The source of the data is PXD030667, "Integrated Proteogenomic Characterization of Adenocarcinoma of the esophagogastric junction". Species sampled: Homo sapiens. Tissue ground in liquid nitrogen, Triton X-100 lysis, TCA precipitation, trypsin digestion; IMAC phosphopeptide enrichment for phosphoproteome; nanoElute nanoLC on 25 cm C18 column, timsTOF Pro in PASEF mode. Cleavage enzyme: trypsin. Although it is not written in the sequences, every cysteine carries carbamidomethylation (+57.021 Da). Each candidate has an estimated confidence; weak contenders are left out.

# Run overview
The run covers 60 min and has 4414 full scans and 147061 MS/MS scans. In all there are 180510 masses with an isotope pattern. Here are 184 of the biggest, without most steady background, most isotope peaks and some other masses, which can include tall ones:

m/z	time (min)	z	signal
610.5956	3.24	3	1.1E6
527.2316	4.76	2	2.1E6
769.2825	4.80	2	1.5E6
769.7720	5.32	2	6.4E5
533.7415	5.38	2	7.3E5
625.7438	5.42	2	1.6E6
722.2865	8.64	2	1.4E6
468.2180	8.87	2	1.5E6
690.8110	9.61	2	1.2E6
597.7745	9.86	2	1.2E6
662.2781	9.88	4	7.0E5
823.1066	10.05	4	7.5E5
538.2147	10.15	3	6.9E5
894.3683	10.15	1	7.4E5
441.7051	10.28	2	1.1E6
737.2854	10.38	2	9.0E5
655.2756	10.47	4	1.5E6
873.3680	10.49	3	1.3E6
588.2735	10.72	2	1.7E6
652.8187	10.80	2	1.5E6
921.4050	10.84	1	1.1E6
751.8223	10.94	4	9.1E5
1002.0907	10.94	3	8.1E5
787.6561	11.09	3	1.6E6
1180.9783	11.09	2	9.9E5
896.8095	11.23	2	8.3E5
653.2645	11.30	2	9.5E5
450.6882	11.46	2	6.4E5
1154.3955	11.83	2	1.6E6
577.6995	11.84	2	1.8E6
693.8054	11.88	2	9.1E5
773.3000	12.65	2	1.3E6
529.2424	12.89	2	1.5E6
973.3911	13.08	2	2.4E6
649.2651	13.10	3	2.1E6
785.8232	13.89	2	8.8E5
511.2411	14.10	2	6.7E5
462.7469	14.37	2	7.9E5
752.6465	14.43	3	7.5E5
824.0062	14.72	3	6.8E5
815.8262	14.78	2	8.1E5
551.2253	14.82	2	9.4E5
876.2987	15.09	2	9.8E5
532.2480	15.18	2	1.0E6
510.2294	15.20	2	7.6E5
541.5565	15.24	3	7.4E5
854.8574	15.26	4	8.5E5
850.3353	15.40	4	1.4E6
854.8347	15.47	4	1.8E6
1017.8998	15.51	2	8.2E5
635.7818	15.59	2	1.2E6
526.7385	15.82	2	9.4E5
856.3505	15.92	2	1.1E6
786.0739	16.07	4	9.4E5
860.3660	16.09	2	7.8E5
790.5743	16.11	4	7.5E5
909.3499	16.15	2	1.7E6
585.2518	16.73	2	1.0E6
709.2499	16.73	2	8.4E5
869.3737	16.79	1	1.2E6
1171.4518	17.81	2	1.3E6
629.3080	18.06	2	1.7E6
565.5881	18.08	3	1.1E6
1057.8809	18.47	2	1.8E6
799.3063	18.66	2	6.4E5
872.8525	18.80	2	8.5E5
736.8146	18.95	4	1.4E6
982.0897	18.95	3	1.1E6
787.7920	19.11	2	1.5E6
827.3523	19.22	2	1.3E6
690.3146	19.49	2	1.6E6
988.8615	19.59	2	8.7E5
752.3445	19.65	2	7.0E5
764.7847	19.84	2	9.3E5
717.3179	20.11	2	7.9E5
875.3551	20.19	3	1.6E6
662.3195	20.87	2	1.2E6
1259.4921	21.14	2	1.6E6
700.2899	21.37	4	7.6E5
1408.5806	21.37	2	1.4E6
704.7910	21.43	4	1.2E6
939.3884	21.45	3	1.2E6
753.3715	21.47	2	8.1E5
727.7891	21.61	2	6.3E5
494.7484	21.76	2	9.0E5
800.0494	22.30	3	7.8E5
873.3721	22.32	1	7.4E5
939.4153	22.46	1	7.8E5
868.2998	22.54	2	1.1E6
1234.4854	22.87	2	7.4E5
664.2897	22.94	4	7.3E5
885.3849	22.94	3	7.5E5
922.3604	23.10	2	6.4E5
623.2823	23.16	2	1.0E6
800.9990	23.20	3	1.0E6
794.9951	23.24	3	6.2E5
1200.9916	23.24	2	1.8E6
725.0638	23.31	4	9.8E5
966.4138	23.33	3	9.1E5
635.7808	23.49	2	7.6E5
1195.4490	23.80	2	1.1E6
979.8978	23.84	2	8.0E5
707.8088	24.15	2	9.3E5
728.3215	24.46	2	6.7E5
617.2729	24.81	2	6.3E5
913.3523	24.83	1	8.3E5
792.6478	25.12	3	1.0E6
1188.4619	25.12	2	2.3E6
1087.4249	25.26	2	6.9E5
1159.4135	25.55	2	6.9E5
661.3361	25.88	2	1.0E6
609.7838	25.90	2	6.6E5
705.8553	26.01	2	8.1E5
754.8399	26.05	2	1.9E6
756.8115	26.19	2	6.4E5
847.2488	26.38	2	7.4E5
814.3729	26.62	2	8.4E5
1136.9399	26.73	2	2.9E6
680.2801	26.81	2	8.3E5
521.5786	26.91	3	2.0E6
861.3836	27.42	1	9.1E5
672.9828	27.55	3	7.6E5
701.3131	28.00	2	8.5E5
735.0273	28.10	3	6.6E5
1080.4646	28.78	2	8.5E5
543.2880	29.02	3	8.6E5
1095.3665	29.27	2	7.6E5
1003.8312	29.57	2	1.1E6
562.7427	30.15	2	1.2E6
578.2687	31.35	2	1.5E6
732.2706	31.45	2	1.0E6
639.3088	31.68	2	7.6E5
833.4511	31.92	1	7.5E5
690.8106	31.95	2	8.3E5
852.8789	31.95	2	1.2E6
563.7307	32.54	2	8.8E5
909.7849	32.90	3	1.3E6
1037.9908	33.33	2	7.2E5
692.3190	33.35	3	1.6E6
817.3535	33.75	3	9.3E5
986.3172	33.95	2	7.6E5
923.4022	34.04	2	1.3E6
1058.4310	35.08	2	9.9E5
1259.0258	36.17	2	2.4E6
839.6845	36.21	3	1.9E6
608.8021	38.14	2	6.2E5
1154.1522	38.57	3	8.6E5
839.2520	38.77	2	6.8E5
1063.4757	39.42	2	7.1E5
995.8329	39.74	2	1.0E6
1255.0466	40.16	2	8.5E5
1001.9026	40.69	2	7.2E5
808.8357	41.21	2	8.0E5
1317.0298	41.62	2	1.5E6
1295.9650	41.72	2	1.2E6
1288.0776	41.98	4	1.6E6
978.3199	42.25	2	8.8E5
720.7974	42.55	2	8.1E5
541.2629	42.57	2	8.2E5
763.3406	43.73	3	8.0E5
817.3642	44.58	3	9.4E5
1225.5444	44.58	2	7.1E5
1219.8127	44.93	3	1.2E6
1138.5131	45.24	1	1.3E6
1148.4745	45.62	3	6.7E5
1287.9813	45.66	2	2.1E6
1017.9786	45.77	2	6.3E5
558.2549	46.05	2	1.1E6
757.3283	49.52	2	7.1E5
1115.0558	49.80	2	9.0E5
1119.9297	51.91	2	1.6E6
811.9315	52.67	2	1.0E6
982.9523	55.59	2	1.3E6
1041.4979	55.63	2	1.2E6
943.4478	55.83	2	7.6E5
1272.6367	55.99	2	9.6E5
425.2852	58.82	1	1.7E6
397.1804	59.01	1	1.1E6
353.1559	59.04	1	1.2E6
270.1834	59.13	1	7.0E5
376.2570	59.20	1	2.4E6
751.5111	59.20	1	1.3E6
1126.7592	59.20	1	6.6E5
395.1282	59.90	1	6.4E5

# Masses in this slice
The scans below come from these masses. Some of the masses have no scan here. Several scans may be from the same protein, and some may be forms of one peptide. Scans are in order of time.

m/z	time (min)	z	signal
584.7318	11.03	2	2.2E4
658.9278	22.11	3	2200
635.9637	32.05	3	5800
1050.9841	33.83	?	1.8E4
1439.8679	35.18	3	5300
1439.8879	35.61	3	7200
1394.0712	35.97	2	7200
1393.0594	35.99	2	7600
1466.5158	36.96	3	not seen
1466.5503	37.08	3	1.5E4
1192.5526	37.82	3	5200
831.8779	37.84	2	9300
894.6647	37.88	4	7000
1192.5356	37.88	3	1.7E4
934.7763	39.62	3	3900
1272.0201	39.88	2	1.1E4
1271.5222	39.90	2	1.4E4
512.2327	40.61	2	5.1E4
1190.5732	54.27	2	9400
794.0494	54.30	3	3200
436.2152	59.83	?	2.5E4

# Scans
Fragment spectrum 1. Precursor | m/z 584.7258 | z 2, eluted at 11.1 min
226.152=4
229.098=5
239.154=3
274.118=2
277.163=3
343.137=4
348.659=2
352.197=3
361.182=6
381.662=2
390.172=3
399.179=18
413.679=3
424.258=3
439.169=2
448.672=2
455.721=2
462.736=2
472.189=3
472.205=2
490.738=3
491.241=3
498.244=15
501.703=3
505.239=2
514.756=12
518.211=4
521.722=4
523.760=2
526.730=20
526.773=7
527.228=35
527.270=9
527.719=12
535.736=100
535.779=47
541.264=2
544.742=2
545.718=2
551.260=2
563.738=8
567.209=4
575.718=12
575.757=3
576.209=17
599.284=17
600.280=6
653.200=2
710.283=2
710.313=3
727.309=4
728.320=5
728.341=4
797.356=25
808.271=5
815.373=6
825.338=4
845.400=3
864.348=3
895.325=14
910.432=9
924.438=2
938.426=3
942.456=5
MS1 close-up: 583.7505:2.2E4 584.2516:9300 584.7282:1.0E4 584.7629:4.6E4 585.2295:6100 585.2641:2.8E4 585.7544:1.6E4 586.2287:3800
Labelled peaks:
b2 274.118
b3-H3PO4 343.137
y3 361.182
y7-H3PO4^2 399.179
y7-H2O^2 439.169
y8-H3PO4^2 455.721
b4-H3PO4 472.189
y4 498.244
precursor-H3PO4^2 535.736
precursor-H2O^2 575.718
precursor-NH3^2 576.209
y5 599.284
b5-H2O 653.200
b6-H3PO4 710.283
y6-H2O 710.313
y6 728.341
y7-H3PO4 797.356
b6 808.271
y7 895.325
y8-H3PO4 910.432
Proposed peptide: CLS[+79.9663]ETHGER
Confidence: very strong, 99%
Protein: E3 SUMO-protein ligase CBX4 (CBX4, O00257)

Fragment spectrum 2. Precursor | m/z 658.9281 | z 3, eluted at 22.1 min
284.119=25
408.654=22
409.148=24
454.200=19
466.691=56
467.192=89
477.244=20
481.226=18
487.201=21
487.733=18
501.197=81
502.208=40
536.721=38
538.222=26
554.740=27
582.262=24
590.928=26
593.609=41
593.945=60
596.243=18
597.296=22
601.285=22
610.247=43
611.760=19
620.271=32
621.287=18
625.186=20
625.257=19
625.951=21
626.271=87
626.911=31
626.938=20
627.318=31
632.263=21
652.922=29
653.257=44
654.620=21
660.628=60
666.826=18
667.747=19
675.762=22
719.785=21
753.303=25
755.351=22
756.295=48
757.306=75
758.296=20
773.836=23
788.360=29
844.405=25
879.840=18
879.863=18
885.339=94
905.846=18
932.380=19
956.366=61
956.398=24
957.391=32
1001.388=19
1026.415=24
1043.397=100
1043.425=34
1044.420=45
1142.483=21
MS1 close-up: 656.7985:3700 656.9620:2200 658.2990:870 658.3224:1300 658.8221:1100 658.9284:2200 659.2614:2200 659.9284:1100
Labelled peaks:
b4^2 284.119
b7^2 466.691
b8-H2O^2 501.197
b9-H2O^2 536.721
y5 538.222
b10^2 610.247
y12^2 621.287
y6 625.257
precursor-H3PO4^3 626.271
precursor-H2O^3 652.922
precursor-NH3^3 653.257
b11^2 675.762
y7 756.295
y8 885.339
b16-H2O^2 905.846
b7 932.380
y9 956.366
b8-H2O 1001.388
y10 1043.425
y11 1142.483
Proposed peptide: RRSS[+79.9663]S[+79.9663]VVSAEMSGCSSK
Confidence: weak, 55%
Runners-up: RRS[+79.9663]SS[+79.9663]VVSAEMSGCSSK [very weak, 35%]; RRS[+79.9663]S[+79.9663]SVVSAEMSGCSSK [very weak, 10%]
The fragments leave the site open.
Protein: cGMP-inhibited 3',5'-cyclic phosphodiesterase 3A (PDE3A, Q14432)

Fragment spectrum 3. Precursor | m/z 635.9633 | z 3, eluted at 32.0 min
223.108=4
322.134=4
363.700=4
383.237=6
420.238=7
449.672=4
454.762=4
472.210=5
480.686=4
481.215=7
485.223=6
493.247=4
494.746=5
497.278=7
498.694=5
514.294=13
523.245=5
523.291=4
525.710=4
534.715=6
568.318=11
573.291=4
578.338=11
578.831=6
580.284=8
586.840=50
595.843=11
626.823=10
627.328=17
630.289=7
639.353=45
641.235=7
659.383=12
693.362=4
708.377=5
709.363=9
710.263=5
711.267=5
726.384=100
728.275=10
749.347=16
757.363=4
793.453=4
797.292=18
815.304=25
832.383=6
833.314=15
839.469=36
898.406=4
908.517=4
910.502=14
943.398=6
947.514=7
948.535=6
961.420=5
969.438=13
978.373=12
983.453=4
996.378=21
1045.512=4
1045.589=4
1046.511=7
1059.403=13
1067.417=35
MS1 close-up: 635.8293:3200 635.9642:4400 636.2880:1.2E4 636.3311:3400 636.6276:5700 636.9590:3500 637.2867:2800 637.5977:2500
Labelled peaks:
y7^2 363.700
y3 383.237
y8^2 420.238
b9-H3PO4^2 485.223
y4 497.278
b8^2 498.694
y5 568.318
precursor-NH3^3 630.289
y6 639.353
b5-H2O 641.235
y7-H2O 708.377
y7-NH3 709.363
y7 726.384
b6-H2O 728.275
b7-H2O 815.304
b7 833.314
y8 839.469
b8-H3PO4 898.406
y9 910.502
b9-H3PO4 969.438
b8-H2O 978.373
b8 996.378
b9 1067.417
Proposed peptide: SRS[+79.9663]FTSSYAISAANHVK
Confidence: moderate, 65%
Runners-up: S[+79.9663]RSFTSSYAISAANHVK [very weak, 20%]; SRSFT[+79.9663]SSYAISAANHVK [very weak, 10%]
The fragments leave the site open.
Protein: cGMP-inhibited 3',5'-cyclic phosphodiesterase 3A (PDE3A, Q14432)

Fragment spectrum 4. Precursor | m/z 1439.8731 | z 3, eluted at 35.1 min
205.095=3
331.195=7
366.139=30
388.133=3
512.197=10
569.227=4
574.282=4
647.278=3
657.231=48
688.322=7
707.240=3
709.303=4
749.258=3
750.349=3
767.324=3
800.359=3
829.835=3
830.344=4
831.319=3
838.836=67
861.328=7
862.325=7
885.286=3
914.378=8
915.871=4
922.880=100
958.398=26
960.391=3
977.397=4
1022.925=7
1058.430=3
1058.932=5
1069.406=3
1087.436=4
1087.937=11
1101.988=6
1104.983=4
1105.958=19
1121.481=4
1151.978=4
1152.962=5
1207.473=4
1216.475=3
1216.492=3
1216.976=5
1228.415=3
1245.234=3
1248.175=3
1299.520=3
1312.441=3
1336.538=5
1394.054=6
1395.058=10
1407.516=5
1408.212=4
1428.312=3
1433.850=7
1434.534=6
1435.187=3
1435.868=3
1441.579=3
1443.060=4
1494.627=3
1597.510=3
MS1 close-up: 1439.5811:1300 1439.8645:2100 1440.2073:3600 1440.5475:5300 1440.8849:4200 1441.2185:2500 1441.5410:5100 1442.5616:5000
Labelled peaks:
y3 331.195
internal EEE 388.133
y5 574.282
y6 688.322
y14-H2O^2 829.835
y14-H2O^2+i 830.344
y14^2 838.836
b7 861.328
b7+i 862.325
y16-NH3^2 914.378
y16^2 922.880
y17^2 958.398
y8-NH3 960.391
y8 977.397
y18^2 1022.925
y19^2 1087.436
y19^2+i 1087.937
y20^2 1151.978
y10 1207.473
y21^2 1216.492
y11 1336.538
y24^2 1394.054
precursor-H2O^3 1433.850
y25-NH3^2 1443.060
Proposed peptide: WVEDSDES[+79.9663]GDTDDPEEEEEEAPAPNEEETCENNESPK
Confidence: weak, 50%
Runners-up: WVEDSDESGDT[+79.9663]DDPEEEEEEAPAPNEEETCENNESPK [very weak, 30%]; WVEDS[+79.9663]DESGDTDDPEEEEEEAPAPNEEETCENNESPK [very weak, 10%]
The fragments leave the site open.
Protein: cGMP-inhibited 3',5'-cyclic phosphodiesterase 3A (PDE3A, Q14432)

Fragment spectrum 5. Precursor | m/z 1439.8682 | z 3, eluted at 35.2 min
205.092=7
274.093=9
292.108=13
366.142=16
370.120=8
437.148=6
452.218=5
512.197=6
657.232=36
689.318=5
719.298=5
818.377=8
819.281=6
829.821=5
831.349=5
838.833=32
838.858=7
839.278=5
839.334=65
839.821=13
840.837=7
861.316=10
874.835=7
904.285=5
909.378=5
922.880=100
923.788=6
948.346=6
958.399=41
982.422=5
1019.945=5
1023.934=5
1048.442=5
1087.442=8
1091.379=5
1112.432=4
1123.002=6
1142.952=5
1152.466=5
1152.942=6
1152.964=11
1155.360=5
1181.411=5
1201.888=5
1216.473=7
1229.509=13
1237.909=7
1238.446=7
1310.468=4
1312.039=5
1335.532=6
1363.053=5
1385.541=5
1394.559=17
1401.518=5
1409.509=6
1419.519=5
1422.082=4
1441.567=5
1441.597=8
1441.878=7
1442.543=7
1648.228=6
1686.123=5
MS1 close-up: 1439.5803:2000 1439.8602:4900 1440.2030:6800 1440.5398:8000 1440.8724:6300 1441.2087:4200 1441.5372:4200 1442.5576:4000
Labelled peaks:
y14-H3PO4^2 829.821
b7 861.316
b8 948.346
y20-H3PO4^2 1142.952
y23^2 1385.541
y25-H3PO4^2 1442.543
Proposed peptide: WVEDSDESGDTDDPEEEEEEAPAPNEEETCENNES[+79.9663]PK
Confidence: very weak, 35%
Runners-up: WVEDSDESGDT[+79.9663]DDPEEEEEEAPAPNEEETCENNESPK [very weak, 15%]; WVEDSDES[+79.9663]GDTDDPEEEEEEAPAPNEEETCENNESPK [very weak, 10%]
The fragments leave the site open.
Protein: cGMP-inhibited 3',5'-cyclic phosphodiesterase 3A (PDE3A, Q14432), if the peptide is right

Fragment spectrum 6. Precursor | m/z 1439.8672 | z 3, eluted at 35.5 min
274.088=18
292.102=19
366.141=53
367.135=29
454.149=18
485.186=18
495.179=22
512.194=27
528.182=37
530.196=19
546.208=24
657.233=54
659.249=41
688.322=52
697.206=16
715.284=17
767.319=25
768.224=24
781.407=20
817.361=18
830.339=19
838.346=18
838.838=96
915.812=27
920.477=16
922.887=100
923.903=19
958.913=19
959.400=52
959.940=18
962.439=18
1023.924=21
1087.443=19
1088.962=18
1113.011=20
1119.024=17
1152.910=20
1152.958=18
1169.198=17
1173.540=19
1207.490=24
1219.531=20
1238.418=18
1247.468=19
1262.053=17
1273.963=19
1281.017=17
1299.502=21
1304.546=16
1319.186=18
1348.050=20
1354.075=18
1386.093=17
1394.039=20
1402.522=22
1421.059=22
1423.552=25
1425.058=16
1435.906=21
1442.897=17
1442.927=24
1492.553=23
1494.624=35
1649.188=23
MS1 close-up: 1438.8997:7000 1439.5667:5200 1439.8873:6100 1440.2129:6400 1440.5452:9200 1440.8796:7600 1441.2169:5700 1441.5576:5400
Labelled peaks:
internal PEEE 485.186
y6 688.322
y7 817.361
y14-NH3^2 830.339
y14^2 838.838
y16^2 922.887
y8-H2O 959.400
y19^2 1087.443
y10 1207.490
y22^2 1281.017
y24^2 1394.039
Proposed peptide: WVEDS[+79.9663]DESGDTDDPEEEEEEAPAPNEEETCENNESPK
Confidence: very weak, 30%
Runners-up: WVEDSDES[+79.9663]GDTDDPEEEEEEAPAPNEEETCENNESPK [very weak, 25%]; WVEDSDESGDT[+79.9663]DDPEEEEEEAPAPNEEETCENNESPK [very weak, 5%]
The fragments leave the site open.
Protein: cGMP-inhibited 3',5'-cyclic phosphodiesterase 3A (PDE3A, Q14432), if the peptide is right

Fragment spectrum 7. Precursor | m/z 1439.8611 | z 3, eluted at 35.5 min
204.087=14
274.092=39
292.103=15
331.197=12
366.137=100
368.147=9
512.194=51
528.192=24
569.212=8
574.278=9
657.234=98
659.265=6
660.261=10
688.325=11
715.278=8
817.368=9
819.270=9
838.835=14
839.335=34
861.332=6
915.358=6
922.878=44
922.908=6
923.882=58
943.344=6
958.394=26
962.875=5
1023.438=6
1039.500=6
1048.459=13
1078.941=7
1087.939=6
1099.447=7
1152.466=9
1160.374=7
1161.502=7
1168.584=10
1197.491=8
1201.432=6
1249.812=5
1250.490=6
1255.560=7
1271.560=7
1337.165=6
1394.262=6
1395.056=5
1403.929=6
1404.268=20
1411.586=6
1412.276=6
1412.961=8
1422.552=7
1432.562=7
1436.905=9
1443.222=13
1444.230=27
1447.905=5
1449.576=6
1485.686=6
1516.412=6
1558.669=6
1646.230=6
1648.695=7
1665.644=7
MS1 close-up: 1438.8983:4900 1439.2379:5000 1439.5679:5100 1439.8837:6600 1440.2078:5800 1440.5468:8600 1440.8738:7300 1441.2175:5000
Labelled peaks:
y3 331.197
y5 574.278
y11-NH3^2 660.261
y6 688.325
y7 817.368
y14^2 838.835
b7 861.332
y16^2 922.878
y17^2 958.394
y19-NH3^2 1078.941
Proposed peptide: WVEDSDES[+79.9663]GDTDDPEEEEEEAPAPNEEETCENNESPK
Confidence: very weak, 30%
Runners-up: WVEDSDESGDT[+79.9663]DDPEEEEEEAPAPNEEETCENNESPK [very weak, 15%]; WVEDS[+79.9663]DESGDTDDPEEEEEEAPAPNEEETCENNESPK [very weak, 15%]
The fragments leave the site open.
Protein: cGMP-inhibited 3',5'-cyclic phosphodiesterase 3A (PDE3A, Q14432), if the peptide is right

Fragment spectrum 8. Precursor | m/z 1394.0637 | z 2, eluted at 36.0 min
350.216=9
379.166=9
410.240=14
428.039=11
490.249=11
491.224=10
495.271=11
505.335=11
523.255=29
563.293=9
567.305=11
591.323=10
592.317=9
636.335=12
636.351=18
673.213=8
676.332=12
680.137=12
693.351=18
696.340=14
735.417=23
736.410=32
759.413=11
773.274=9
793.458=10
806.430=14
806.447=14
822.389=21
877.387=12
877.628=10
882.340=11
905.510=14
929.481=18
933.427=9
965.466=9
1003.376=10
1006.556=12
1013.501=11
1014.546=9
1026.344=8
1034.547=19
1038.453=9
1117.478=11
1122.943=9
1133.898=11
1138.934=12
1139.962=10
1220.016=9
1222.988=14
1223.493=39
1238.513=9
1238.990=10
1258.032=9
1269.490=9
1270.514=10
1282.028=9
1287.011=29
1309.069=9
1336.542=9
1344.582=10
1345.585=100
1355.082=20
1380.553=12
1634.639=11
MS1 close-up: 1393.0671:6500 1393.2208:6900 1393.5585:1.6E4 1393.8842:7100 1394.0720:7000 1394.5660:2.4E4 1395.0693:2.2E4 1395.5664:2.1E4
Labelled peaks:
b4 410.240
y6 693.351
y7 822.389
y8-H2O 933.427
y9 1038.453
y20-H3PO4^2 1139.962
y11-NH3 1223.493
y22^2 1287.011
precursor-H3PO4^2 1344.582
Proposed peptide: VNPVT[+79.9663]SLSEN[+0.9840]YTCSDSEESSEKDK at M+1
Confidence: weak, 45%
Runners-up: VNPVTSLSENYTCS[+79.9663]DSEESSEKDK at M+2 [very weak, 5%]
Protein: cGMP-inhibited 3',5'-cyclic phosphodiesterase 3A (PDE3A, Q14432), if the peptide is right

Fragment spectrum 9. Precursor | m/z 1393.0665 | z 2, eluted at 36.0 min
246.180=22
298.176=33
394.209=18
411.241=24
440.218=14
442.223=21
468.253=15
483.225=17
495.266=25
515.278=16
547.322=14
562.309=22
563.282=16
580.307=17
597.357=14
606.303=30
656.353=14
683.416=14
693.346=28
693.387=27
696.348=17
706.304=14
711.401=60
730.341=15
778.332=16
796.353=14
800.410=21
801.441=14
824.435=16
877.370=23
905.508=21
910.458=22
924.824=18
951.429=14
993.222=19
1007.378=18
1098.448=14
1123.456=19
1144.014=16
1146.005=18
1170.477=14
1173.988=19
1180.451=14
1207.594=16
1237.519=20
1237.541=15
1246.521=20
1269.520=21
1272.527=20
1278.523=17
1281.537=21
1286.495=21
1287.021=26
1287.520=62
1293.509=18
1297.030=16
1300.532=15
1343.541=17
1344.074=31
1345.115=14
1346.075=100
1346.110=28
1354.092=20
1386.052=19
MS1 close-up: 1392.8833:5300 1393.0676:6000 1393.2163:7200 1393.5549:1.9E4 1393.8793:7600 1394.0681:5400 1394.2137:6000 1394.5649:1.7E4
Labelled peaks:
internal PVT 298.176
b6-H2O 580.307
y5 606.303
y6 693.346
b7-H2O 693.387
b7 711.401
b9-NH3 910.458
y8 951.429
y22-H3PO4^2 1237.519
y22^2 1286.495
y23^2 1343.541
precursor-H3PO4^2 1344.074
Proposed peptide: VNPVTSLSENYTCSDS[+79.9663]EESSEKDK
Confidence: weak, 50%
Runners-up: VNPVTSLSENYTCS[+79.9663]DSEESSEKDK [very weak, 20%]; VNPVTSLSENYT[+79.9663]CSDSEESSEKDK [very weak, 5%]
The fragments leave the site open.
Protein: cGMP-inhibited 3',5'-cyclic phosphodiesterase 3A (PDE3A, Q14432), if the peptide is right

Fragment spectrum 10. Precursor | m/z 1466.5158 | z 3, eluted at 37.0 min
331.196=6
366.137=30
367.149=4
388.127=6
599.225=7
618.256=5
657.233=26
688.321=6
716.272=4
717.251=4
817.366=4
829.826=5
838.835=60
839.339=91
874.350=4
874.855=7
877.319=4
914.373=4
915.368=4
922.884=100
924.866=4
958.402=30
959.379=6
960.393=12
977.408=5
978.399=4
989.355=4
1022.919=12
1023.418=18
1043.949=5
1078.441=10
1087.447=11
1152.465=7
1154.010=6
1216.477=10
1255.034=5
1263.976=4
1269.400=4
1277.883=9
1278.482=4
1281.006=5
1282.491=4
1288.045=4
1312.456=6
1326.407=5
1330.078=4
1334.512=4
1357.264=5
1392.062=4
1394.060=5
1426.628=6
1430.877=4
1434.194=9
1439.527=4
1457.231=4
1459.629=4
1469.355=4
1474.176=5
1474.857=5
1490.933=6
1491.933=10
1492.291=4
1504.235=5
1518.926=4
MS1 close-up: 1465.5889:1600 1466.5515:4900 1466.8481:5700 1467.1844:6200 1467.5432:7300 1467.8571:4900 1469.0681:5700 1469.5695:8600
Labelled peaks:
y3 331.196
internal PNEEE 599.225
y6 688.321
y7 817.366
y14-H2O^2 829.826
y14^2 838.835
y14^2+i 839.339
y15^2 874.350
y15^2+i 874.855
y16-NH3^2 914.373
y16^2 922.884
y17^2 958.402
y8-H2O 959.379
y8 977.408
y18^2 1022.919
y18^2+i 1023.418
y9 1078.441
y19^2 1087.447
y21^2 1216.477
y22^2 1281.006
y24^2 1394.060
Proposed peptide: WVEDS[+79.9663]DES[+79.9663]GDTDDPEEEEEEAPAPNEEETCENNESPK
Confidence: weak, 50%
Runners-up: WVEDS[+79.9663]DESGDT[+79.9663]DDPEEEEEEAPAPNEEETCENNESPK [very weak, 20%]; WVEDSDES[+79.9663]GDT[+79.9663]DDPEEEEEEAPAPNEEETCENNESPK [very weak, 15%]
The fragments leave the site open.
Protein: cGMP-inhibited 3',5'-cyclic phosphodiesterase 3A (PDE3A, Q14432)

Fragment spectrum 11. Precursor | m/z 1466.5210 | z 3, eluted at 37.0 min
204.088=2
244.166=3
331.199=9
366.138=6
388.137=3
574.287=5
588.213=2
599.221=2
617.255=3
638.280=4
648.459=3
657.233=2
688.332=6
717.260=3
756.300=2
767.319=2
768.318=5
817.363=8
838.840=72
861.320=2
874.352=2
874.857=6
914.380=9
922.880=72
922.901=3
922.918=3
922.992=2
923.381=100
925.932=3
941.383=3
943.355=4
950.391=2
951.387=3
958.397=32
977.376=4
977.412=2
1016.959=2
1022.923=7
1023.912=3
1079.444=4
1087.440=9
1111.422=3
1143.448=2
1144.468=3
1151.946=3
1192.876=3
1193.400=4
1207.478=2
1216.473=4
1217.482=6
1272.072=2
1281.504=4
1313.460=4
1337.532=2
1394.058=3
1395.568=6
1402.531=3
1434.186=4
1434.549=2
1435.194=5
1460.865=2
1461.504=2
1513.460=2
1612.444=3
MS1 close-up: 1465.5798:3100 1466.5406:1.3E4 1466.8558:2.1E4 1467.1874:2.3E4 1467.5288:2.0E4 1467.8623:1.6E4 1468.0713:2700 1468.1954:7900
Labelled peaks:
y2 244.166
y3 331.199
y5 574.287
b5 617.255
internal PAPNEE 638.280
y6 688.332
y7 817.363
y14^2 838.840
b7 861.320
y15^2 874.352
y16-NH3^2 914.380
y16^2 922.880
y17^2 958.397
y8 977.412
y18^2 1022.923
y19^2 1087.440
y20-NH3^2 1143.448
y20^2 1151.946
y10 1207.478
y21^2 1216.473
y24^2 1394.058
precursor-NH3^3 1460.865
b13-H3PO4 1513.460
Proposed peptide: WVEDSDES[+79.9663]GDT[+79.9663]DDPEEEEEEAPAPNEEETCENNESPK
Confidence: strong, 90%
Protein: cGMP-inhibited 3',5'-cyclic phosphodiesterase 3A (PDE3A, Q14432)

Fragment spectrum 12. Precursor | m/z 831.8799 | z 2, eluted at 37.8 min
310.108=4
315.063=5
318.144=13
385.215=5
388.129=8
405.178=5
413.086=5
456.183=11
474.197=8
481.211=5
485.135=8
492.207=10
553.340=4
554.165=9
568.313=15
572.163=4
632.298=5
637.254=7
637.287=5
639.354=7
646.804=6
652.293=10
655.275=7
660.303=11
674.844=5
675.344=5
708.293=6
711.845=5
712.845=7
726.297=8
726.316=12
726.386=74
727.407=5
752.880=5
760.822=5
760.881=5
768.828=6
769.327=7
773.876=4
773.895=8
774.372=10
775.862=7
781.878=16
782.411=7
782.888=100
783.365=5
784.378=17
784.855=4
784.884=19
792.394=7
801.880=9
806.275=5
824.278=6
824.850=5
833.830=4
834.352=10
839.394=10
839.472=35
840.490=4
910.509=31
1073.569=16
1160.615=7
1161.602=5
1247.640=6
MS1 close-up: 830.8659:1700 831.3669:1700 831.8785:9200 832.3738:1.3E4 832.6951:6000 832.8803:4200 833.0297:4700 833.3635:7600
Labelled peaks:
b3-H3PO4 318.144
a3 388.129
b4-H3PO4 405.178
b4-H2O 485.135
b5-H3PO4 492.207
y5 568.313
y6 639.354
b6-H3PO4 655.275
b13-H3PO4^2 660.303
y13^2 674.844
y13^2+i 675.344
b7-H3PO4 726.316
y7 726.386
precursor-H3PO4^2 782.888
b7-H2O 806.275
b7 824.278
b8-H3PO4 839.394
y8 839.472
y9 910.509
y10 1073.569
y11 1160.615
y12 1247.640
Proposed peptide: S[+79.9663]FTSSYAISAANHVK
Confidence: strong, 90%
Protein: cGMP-inhibited 3',5'-cyclic phosphodiesterase 3A (PDE3A, Q14432)

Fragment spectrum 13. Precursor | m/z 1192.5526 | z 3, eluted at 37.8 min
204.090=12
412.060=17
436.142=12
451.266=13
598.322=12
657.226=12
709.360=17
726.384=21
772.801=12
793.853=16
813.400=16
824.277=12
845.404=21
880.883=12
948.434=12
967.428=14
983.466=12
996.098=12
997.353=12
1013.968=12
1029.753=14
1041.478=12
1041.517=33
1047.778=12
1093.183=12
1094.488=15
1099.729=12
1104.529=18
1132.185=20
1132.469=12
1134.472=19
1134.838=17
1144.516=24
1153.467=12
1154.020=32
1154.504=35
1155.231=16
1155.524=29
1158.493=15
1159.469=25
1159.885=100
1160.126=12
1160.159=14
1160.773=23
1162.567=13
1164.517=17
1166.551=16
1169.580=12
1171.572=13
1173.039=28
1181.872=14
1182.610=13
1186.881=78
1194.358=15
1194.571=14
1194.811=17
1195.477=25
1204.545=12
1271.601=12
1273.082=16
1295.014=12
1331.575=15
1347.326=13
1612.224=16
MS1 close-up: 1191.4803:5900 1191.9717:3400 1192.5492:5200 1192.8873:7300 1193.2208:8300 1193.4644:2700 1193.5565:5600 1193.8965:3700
Labelled peaks:
b6 598.322
b7-NH3 709.360
b7 726.384
b8 813.400
y14^2 845.404
b10 1041.517
y9 1104.529
y19-H2O^2 1144.516
precursor-H3PO4^3 1159.885
b11 1169.580
precursor-NH3^3 1186.881
Proposed peptide: LAGIENQSLDQTPQSHS[+79.9663]SEQIQAIKEEEEEK
Confidence: very weak, 25%
Runners-up: LAGIENQSLDQTPQSHSS[+79.9663]EQIQAIKEEEEEK [very weak, 20%]; LAGIENQSLDQT[+79.9663]PQSHSSEQIQAIKEEEEEK [very weak, 10%]; LAGIENQSLDQTPQS[+79.9663]HSSEQIQAIKEEEEEK [very weak, 5%]
The fragments leave the site open.
Protein: cGMP-inhibited 3',5'-cyclic phosphodiesterase 3A (PDE3A, Q14432), if the peptide is right

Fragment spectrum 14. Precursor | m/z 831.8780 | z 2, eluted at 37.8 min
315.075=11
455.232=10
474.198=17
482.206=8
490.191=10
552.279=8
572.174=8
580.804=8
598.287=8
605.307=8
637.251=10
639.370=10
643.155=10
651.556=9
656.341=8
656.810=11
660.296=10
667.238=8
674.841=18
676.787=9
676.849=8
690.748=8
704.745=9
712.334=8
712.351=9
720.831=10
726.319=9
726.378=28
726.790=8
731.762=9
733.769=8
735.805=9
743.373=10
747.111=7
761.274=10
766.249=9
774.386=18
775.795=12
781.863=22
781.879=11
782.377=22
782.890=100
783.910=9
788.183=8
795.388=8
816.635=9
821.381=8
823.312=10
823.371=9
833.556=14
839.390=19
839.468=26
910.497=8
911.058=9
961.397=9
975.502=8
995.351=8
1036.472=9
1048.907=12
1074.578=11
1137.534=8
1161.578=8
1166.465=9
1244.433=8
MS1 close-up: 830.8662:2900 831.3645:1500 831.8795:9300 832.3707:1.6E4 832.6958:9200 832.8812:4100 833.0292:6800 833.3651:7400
The same precursor as scan 12 and at about the same time. Shared peaks include that scan's y7, y8, y9 and y13^2.
Labelled peaks:
b2 315.075
b5-H2O 572.174
y11^2 580.804
b13-H3PO4^2 660.296
y13^2 674.841
b7-H3PO4 726.319
y7 726.378
precursor-H3PO4^2 782.890
precursor-NH3^2 823.371
b8-H3PO4 839.390
y8 839.468
y9 910.497
b11 1166.465
Proposed peptide: S[+79.9663]FTSSYAISAANHVK
Confidence: strong, 95%
Protein: cGMP-inhibited 3',5'-cyclic phosphodiesterase 3A (PDE3A, Q14432)

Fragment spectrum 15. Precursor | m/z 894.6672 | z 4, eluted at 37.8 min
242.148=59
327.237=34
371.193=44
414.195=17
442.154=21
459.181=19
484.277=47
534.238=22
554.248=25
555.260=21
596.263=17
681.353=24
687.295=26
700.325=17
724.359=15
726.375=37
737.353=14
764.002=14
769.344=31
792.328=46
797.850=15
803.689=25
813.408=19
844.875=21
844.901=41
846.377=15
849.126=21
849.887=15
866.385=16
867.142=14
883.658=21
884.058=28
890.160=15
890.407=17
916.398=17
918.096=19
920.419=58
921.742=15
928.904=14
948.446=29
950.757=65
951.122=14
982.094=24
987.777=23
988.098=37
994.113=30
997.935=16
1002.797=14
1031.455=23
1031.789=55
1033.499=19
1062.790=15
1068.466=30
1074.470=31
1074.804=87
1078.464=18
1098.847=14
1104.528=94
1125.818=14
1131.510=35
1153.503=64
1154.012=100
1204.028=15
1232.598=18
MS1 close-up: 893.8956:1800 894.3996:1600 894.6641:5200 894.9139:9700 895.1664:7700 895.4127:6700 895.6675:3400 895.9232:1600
Labelled peaks:
b3 242.148
internal EQI 371.193
internal GIEN 414.195
internal ENQS 459.181
b5 484.277
y4 534.238
b7 726.375
y19^3 769.344
y6 792.328
b8 813.408
y30^4 866.385
y22^3 884.058
precursor-H2O^4 890.160
precursor-NH3^4 890.407
y7 920.419
y23^3 921.742
y15^2 928.904
y16-H3PO4^2 948.446
y24^3 950.757
y26^3 1031.455
y26^3+i 1031.789
y8 1033.499
y27^3 1074.470
y27^3+i 1074.804
y9 1104.528
y19^2 1153.503
y19^2+i 1154.012
y20^2 1204.028
y10 1232.598
Proposed peptide: LAGIENQSLDQTPQSHSS[+79.9663]EQIQAIKEEEEEK
Confidence: weak, 50%
Runners-up: LAGIENQSLDQTPQSHS[+79.9663]SEQIQAIKEEEEEK [weak, 45%]
The fragments leave the site open.
Protein: cGMP-inhibited 3',5'-cyclic phosphodiesterase 3A (PDE3A, Q14432)

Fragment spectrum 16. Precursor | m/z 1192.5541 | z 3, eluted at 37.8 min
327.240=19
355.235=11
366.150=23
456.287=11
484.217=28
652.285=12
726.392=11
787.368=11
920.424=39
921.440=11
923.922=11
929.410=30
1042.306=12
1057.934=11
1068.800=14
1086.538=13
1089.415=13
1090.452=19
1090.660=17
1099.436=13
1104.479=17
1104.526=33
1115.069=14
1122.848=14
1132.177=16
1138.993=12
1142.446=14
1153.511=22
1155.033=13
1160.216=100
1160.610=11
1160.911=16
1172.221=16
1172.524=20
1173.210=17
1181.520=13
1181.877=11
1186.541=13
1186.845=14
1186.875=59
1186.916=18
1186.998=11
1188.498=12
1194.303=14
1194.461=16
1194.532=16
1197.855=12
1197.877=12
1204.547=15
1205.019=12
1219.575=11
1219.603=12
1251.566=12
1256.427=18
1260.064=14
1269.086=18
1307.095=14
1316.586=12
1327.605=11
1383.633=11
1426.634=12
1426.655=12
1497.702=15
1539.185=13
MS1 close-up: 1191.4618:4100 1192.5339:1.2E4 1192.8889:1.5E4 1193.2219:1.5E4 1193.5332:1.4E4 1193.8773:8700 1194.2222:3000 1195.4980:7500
Labelled peaks:
a4 327.240
b4 355.235
b7 726.392
y7 920.424
y9-H2O 1086.538
y9 1104.526
y19^2 1153.511
y20-H3PO4^2 1155.033
b21^2 1172.524
precursor-H2O^3 1186.541
precursor-NH3^3 1186.875
y22-H2O^2 1316.586
y26-H3PO4^2 1497.702
Proposed peptide: LAGIENQSLDQTPQSHSS[+79.9663]EQIQAIKEEEEEK
Confidence: very weak, 35%
Runners-up: LAGIENQSLDQTPQSHS[+79.9663]SEQIQAIKEEEEEK [very weak, 30%]; LAGIENQSLDQTPQS[+79.9663]HSSEQIQAIKEEEEEK [very weak, 25%]
The fragments leave the site open.
Protein: cGMP-inhibited 3',5'-cyclic phosphodiesterase 3A (PDE3A, Q14432)

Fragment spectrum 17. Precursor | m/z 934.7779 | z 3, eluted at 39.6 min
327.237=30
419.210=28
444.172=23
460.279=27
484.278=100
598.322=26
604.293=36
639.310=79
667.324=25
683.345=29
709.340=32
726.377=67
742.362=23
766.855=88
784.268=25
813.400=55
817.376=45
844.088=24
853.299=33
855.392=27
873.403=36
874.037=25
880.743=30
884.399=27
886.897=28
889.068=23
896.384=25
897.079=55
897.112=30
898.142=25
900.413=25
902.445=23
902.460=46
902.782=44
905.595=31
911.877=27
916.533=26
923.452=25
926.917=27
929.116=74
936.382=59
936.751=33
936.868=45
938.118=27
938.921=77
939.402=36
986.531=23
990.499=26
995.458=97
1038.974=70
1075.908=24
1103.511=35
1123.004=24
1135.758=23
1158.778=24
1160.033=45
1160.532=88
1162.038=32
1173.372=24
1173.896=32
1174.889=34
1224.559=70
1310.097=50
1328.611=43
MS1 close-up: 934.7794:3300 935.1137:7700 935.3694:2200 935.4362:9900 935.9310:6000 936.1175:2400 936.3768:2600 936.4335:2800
Labelled peaks:
b5 484.278
b6 598.322
b7-NH3 709.340
b7 726.377
y13^2 766.855
b8 813.400
y14^2 817.376
y23^3 873.403
y24^3 897.079
precursor-NH3^3 929.116
y16^2 938.921
y17^2 995.458
y18^2 1038.974
y20^2 1160.033
y20^2+i 1160.532
y21^2 1224.559
b24^2 1328.611
Proposed peptide: LAGIENQSLDQTPQSHSS[+79.9663]EQIQAIK
Confidence: weak, 40%
Runners-up: LAGIENQSLDQTPQSHS[+79.9663]SEQIQAIK [very weak, 35%]; LAGIENQSLDQTPQS[+79.9663]HSSEQIQAIK [very weak, 15%]
The fragments leave the site open.
Protein: cGMP-inhibited 3',5'-cyclic phosphodiesterase 3A (PDE3A, Q14432)

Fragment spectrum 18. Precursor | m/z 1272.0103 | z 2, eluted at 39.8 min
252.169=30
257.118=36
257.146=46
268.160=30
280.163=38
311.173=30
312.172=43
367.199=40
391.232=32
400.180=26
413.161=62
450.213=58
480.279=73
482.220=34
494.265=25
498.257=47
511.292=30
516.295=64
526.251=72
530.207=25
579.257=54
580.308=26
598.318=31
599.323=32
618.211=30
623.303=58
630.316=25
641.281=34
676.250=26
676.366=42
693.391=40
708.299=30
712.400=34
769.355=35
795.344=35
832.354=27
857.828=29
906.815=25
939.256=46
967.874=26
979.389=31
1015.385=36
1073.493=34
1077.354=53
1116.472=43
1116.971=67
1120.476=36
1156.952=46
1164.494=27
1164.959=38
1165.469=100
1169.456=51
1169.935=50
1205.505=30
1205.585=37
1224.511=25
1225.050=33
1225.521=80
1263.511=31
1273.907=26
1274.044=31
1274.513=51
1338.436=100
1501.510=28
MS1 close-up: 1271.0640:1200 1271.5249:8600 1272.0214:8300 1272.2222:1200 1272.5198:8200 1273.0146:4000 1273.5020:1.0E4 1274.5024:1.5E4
Labelled peaks:
b3 311.173
y4 450.213
b5-NH3 494.265
b5 511.292
y5 579.257
b6-H2O 580.308
b6 598.318
b6+i 599.323
b7-H2O 693.391
y6 708.299
y7 795.344
y9-H3PO4 979.389
y9 1077.354
y20^2 1164.959
y20^2+i 1165.469
y11 1338.436
y12 1501.510
Proposed peptide: VNPVTSLSENYTCS[+79.9663]DSEESSEK at M+1
Confidence: moderate, 75%
Runners-up: VNPVTSLSENYTCSDS[+79.9663]EESSEK at M+1 [very weak, 10%]; VNPVTSLSEN[+0.9840]YTCS[+79.9663]DSEESSEK [very weak, 5%]
Protein: cGMP-inhibited 3',5'-cyclic phosphodiesterase 3A (PDE3A, Q14432)

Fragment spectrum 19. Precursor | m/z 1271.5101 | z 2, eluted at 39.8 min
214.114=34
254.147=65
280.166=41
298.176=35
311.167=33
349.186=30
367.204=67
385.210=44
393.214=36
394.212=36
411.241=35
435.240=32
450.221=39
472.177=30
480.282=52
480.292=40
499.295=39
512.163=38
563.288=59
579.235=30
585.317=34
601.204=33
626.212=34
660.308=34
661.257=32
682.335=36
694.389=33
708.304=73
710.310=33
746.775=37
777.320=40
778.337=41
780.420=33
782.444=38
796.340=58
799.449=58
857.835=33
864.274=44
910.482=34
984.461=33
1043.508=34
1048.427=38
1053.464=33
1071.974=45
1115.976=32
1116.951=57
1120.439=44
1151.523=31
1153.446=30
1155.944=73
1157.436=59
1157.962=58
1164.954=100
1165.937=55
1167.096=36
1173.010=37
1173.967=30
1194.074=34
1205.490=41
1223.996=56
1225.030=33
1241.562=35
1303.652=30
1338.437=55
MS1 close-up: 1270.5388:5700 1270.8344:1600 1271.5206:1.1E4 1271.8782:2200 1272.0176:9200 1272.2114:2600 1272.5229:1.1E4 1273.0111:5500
Labelled peaks:
internal PVT-H2O 280.166
internal PVT 298.176
b3 311.167
internal PVTS 385.210
b4-NH3 393.214
y4 450.221
y6 708.304
y7-H3PO4 777.320
b8-H2O 780.420
y14-NH3^2 864.274
y20-H3PO4^2 1115.976
y20-H2O^2 1155.944
y20^2 1164.954
y11 1338.437
Proposed peptide: VNPVTSLSENYTCSDS[+79.9663]EESSEK
Confidence: moderate, 75%
Runners-up: VNPVTSLSENYTCS[+79.9663]DSEESSEK [very weak, 5%]
The fragments leave the site open.
Protein: cGMP-inhibited 3',5'-cyclic phosphodiesterase 3A (PDE3A, Q14432), if the peptide is right

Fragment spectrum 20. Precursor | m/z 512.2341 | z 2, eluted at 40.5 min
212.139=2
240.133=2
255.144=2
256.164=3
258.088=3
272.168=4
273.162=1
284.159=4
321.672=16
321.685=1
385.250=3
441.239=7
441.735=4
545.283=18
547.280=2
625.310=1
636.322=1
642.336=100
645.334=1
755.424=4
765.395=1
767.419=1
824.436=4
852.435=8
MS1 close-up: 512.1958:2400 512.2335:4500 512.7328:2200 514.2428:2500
Labelled peaks:
y2-NH3 255.144
internal PC 258.088
y2 272.168
b3-H3PO4 284.159
y5^2 321.672
y3 385.250
y4 545.283
y5-NH3 625.310
y5 642.336
y6 755.424
y7-H3PO4 824.436
Proposed peptide: TS[+79.9663]LPCIPR
Confidence: moderate, 75%
Runners-up: T[+79.9663]SLPCIPR [very weak, 25%]
The fragments leave the site open.
Protein: cGMP-inhibited 3',5'-cyclic phosphodiesterase 3A (PDE3A, Q14432)

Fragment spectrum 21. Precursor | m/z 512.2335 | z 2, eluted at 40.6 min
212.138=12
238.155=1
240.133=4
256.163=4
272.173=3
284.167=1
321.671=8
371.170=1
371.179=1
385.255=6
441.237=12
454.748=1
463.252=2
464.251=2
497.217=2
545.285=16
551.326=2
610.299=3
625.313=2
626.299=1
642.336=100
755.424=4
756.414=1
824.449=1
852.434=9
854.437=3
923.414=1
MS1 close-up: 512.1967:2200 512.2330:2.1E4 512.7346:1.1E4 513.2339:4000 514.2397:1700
Labelled peaks:
y2 272.173
y5^2 321.671
y3 385.255
precursor-H3PO4^2 463.252
y4 545.285
y5-NH3 625.313
y5 642.336
y6 755.424
y7-H3PO4 824.449
Proposed peptide: TS[+79.9663]LPCIPR
Confidence: moderate, 75%
Runners-up: T[+79.9663]SLPCIPR [very weak, 25%]
The fragments leave the site open.
Protein: cGMP-inhibited 3',5'-cyclic phosphodiesterase 3A (PDE3A, Q14432)

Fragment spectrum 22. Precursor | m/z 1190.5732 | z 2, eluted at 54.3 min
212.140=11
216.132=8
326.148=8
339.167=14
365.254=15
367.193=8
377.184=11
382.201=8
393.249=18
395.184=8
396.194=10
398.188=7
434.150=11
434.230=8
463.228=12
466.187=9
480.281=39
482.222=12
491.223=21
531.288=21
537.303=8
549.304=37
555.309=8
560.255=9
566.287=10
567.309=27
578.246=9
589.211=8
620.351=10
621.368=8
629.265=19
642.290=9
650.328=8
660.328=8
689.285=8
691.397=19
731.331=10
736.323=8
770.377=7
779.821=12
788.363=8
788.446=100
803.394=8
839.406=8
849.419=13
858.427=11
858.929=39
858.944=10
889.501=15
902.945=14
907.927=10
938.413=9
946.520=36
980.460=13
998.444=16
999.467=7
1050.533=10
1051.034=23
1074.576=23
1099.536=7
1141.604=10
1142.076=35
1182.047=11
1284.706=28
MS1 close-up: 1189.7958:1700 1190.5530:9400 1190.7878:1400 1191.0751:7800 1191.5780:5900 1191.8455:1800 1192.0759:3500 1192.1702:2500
Labelled peaks:
y2-H2O 216.132
b4-H3PO4 393.249
a4 463.228
b5-H3PO4 480.281
b4 491.223
internal PASSLV 555.309
b5-H2O 560.255
b6-H3PO4 567.309
y6 620.351
internal PLSSPC 642.290
y7 691.397
y8 788.446
y17-H2O^2 849.419
y17^2 858.427
y9 889.501
y10 946.520
b10-H3PO4 998.444
y21^2 1050.533
y21^2+i 1051.034
y11 1074.576
precursor-H3PO4^2 1141.604
precursor-NH3^2 1182.047
y13 1284.706
Proposed peptide: IS[+79.9663]PLSSPCSSPLQGTPASSLVSK
Confidence: strong, 95%
Protein: cGMP-inhibited 3',5'-cyclic phosphodiesterase 3A (PDE3A, Q14432)

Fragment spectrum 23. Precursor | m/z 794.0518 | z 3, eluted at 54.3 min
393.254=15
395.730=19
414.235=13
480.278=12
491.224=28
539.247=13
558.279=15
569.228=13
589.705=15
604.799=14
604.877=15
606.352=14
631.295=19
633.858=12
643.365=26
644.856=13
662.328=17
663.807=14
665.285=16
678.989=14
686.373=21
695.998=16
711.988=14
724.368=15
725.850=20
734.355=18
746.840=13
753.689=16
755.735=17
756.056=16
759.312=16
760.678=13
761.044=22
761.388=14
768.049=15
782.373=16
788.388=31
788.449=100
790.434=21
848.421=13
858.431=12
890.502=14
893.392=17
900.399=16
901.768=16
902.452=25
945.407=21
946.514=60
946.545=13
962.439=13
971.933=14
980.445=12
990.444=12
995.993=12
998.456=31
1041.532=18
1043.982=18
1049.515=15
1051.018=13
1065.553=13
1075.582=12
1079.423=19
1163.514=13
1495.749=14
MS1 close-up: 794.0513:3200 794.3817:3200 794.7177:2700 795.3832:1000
The same neutral mass as scan 22, in a different charge state and at about the same time. Recurring here: that scan's b4, y8, y10 and y17^2.
Labelled peaks:
b5-H3PO4 480.278
b4 491.224
y13-H2O^2 633.858
b6 665.285
y14^2 686.373
precursor-H3PO4^3 761.388
y8 788.449
y17^2 858.431
y10 946.514
b10-H3PO4 998.456
y21-H2O^2 1041.532
Proposed peptide: IS[+79.9663]PLSSPCSSPLQGTPASSLVSK
Confidence: moderate, 70%
Runners-up: ISPLSS[+79.9663]PCSSPLQGTPASSLVSK [very weak, 10%]; ISPLS[+79.9663]SPCSSPLQGTPASSLVSK [very weak, 5%]
The fragments leave the site open.
Protein: cGMP-inhibited 3',5'-cyclic phosphodiesterase 3A (PDE3A, Q14432)

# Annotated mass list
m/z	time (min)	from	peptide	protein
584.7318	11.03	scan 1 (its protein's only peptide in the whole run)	CLS[+79.9663]ETHGER	CBX4 (rests on one peptide)
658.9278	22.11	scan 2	RRSS[+79.9663]S[+79.9663]VVSAEMSGCSSK (site uncertain)	PDE3A
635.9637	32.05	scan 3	SRS[+79.9663]FTSSYAISAANHVK (site uncertain)	PDE3A
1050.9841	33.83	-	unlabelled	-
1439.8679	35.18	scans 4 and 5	WVEDSDES[+79.9663]GDTDDPEEEEEEAPAPNEEETCENNESPK (site uncertain)	PDE3A
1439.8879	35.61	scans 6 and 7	WVEDSDES[+79.9663]GDTDDPEEEEEEAPAPNEEETCENNESPK (only a guess)	PDE3A, if the peptide is right
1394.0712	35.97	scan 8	VNPVT[+79.9663]SLSEN[+0.9840]YTCSDSEESSEKDK at M+1 (only a guess)	PDE3A, if the peptide is right
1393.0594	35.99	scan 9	VNPVTSLSENYTCSDS[+79.9663]EESSEKDK (only a guess)	PDE3A, if the peptide is right
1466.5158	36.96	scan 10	WVEDS[+79.9663]DES[+79.9663]GDTDDPEEEEEEAPAPNEEETCENNESPK (site uncertain)	PDE3A
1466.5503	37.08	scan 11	WVEDSDES[+79.9663]GDT[+79.9663]DDPEEEEEEAPAPNEEETCENNESPK	PDE3A
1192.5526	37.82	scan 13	LAGIENQSLDQTPQSHS[+79.9663]SEQIQAIKEEEEEK (only a guess)	PDE3A, if the peptide is right
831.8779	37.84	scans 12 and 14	S[+79.9663]FTSSYAISAANHVK	PDE3A
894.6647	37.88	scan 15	LAGIENQSLDQTPQSHSS[+79.9663]EQIQAIKEEEEEK (site uncertain)	PDE3A
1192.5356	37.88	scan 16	LAGIENQSLDQTPQSHSS[+79.9663]EQIQAIKEEEEEK (site uncertain)	PDE3A
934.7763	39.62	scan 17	LAGIENQSLDQTPQSHSS[+79.9663]EQIQAIK (site uncertain)	PDE3A
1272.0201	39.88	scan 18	VNPVTSLSENYTCS[+79.9663]DSEESSEK at M+1 (modification uncertain)	PDE3A
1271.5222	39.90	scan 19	VNPVTSLSENYTCSDS[+79.9663]EESSEK (uncertain)	PDE3A, if the peptide is right
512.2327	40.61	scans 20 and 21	TS[+79.9663]LPCIPR (site uncertain)	PDE3A
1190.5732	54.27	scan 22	IS[+79.9663]PLSSPCSSPLQGTPASSLVSK	PDE3A
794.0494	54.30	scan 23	IS[+79.9663]PLSSPCSSPLQGTPASSLVSK (site uncertain)	PDE3A
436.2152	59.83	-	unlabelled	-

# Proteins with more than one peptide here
- Scans 2, 3, 4, 10, 11, 12, 14, 15, 16, 17, 18, 20, 21, 22 and 23: 9 peptides of cGMP-inhibited 3',5'-cyclic phosphodiesterase 3A (PDE3A, Q14432). These scans cover residues 290-306, 311-318, 395-416, 490-506, 519-541, 1026-1062 and 1096-1126 of its 1141 residues. Scans 5, 6, 7, 8, 9, 13 and 19 may belong here too.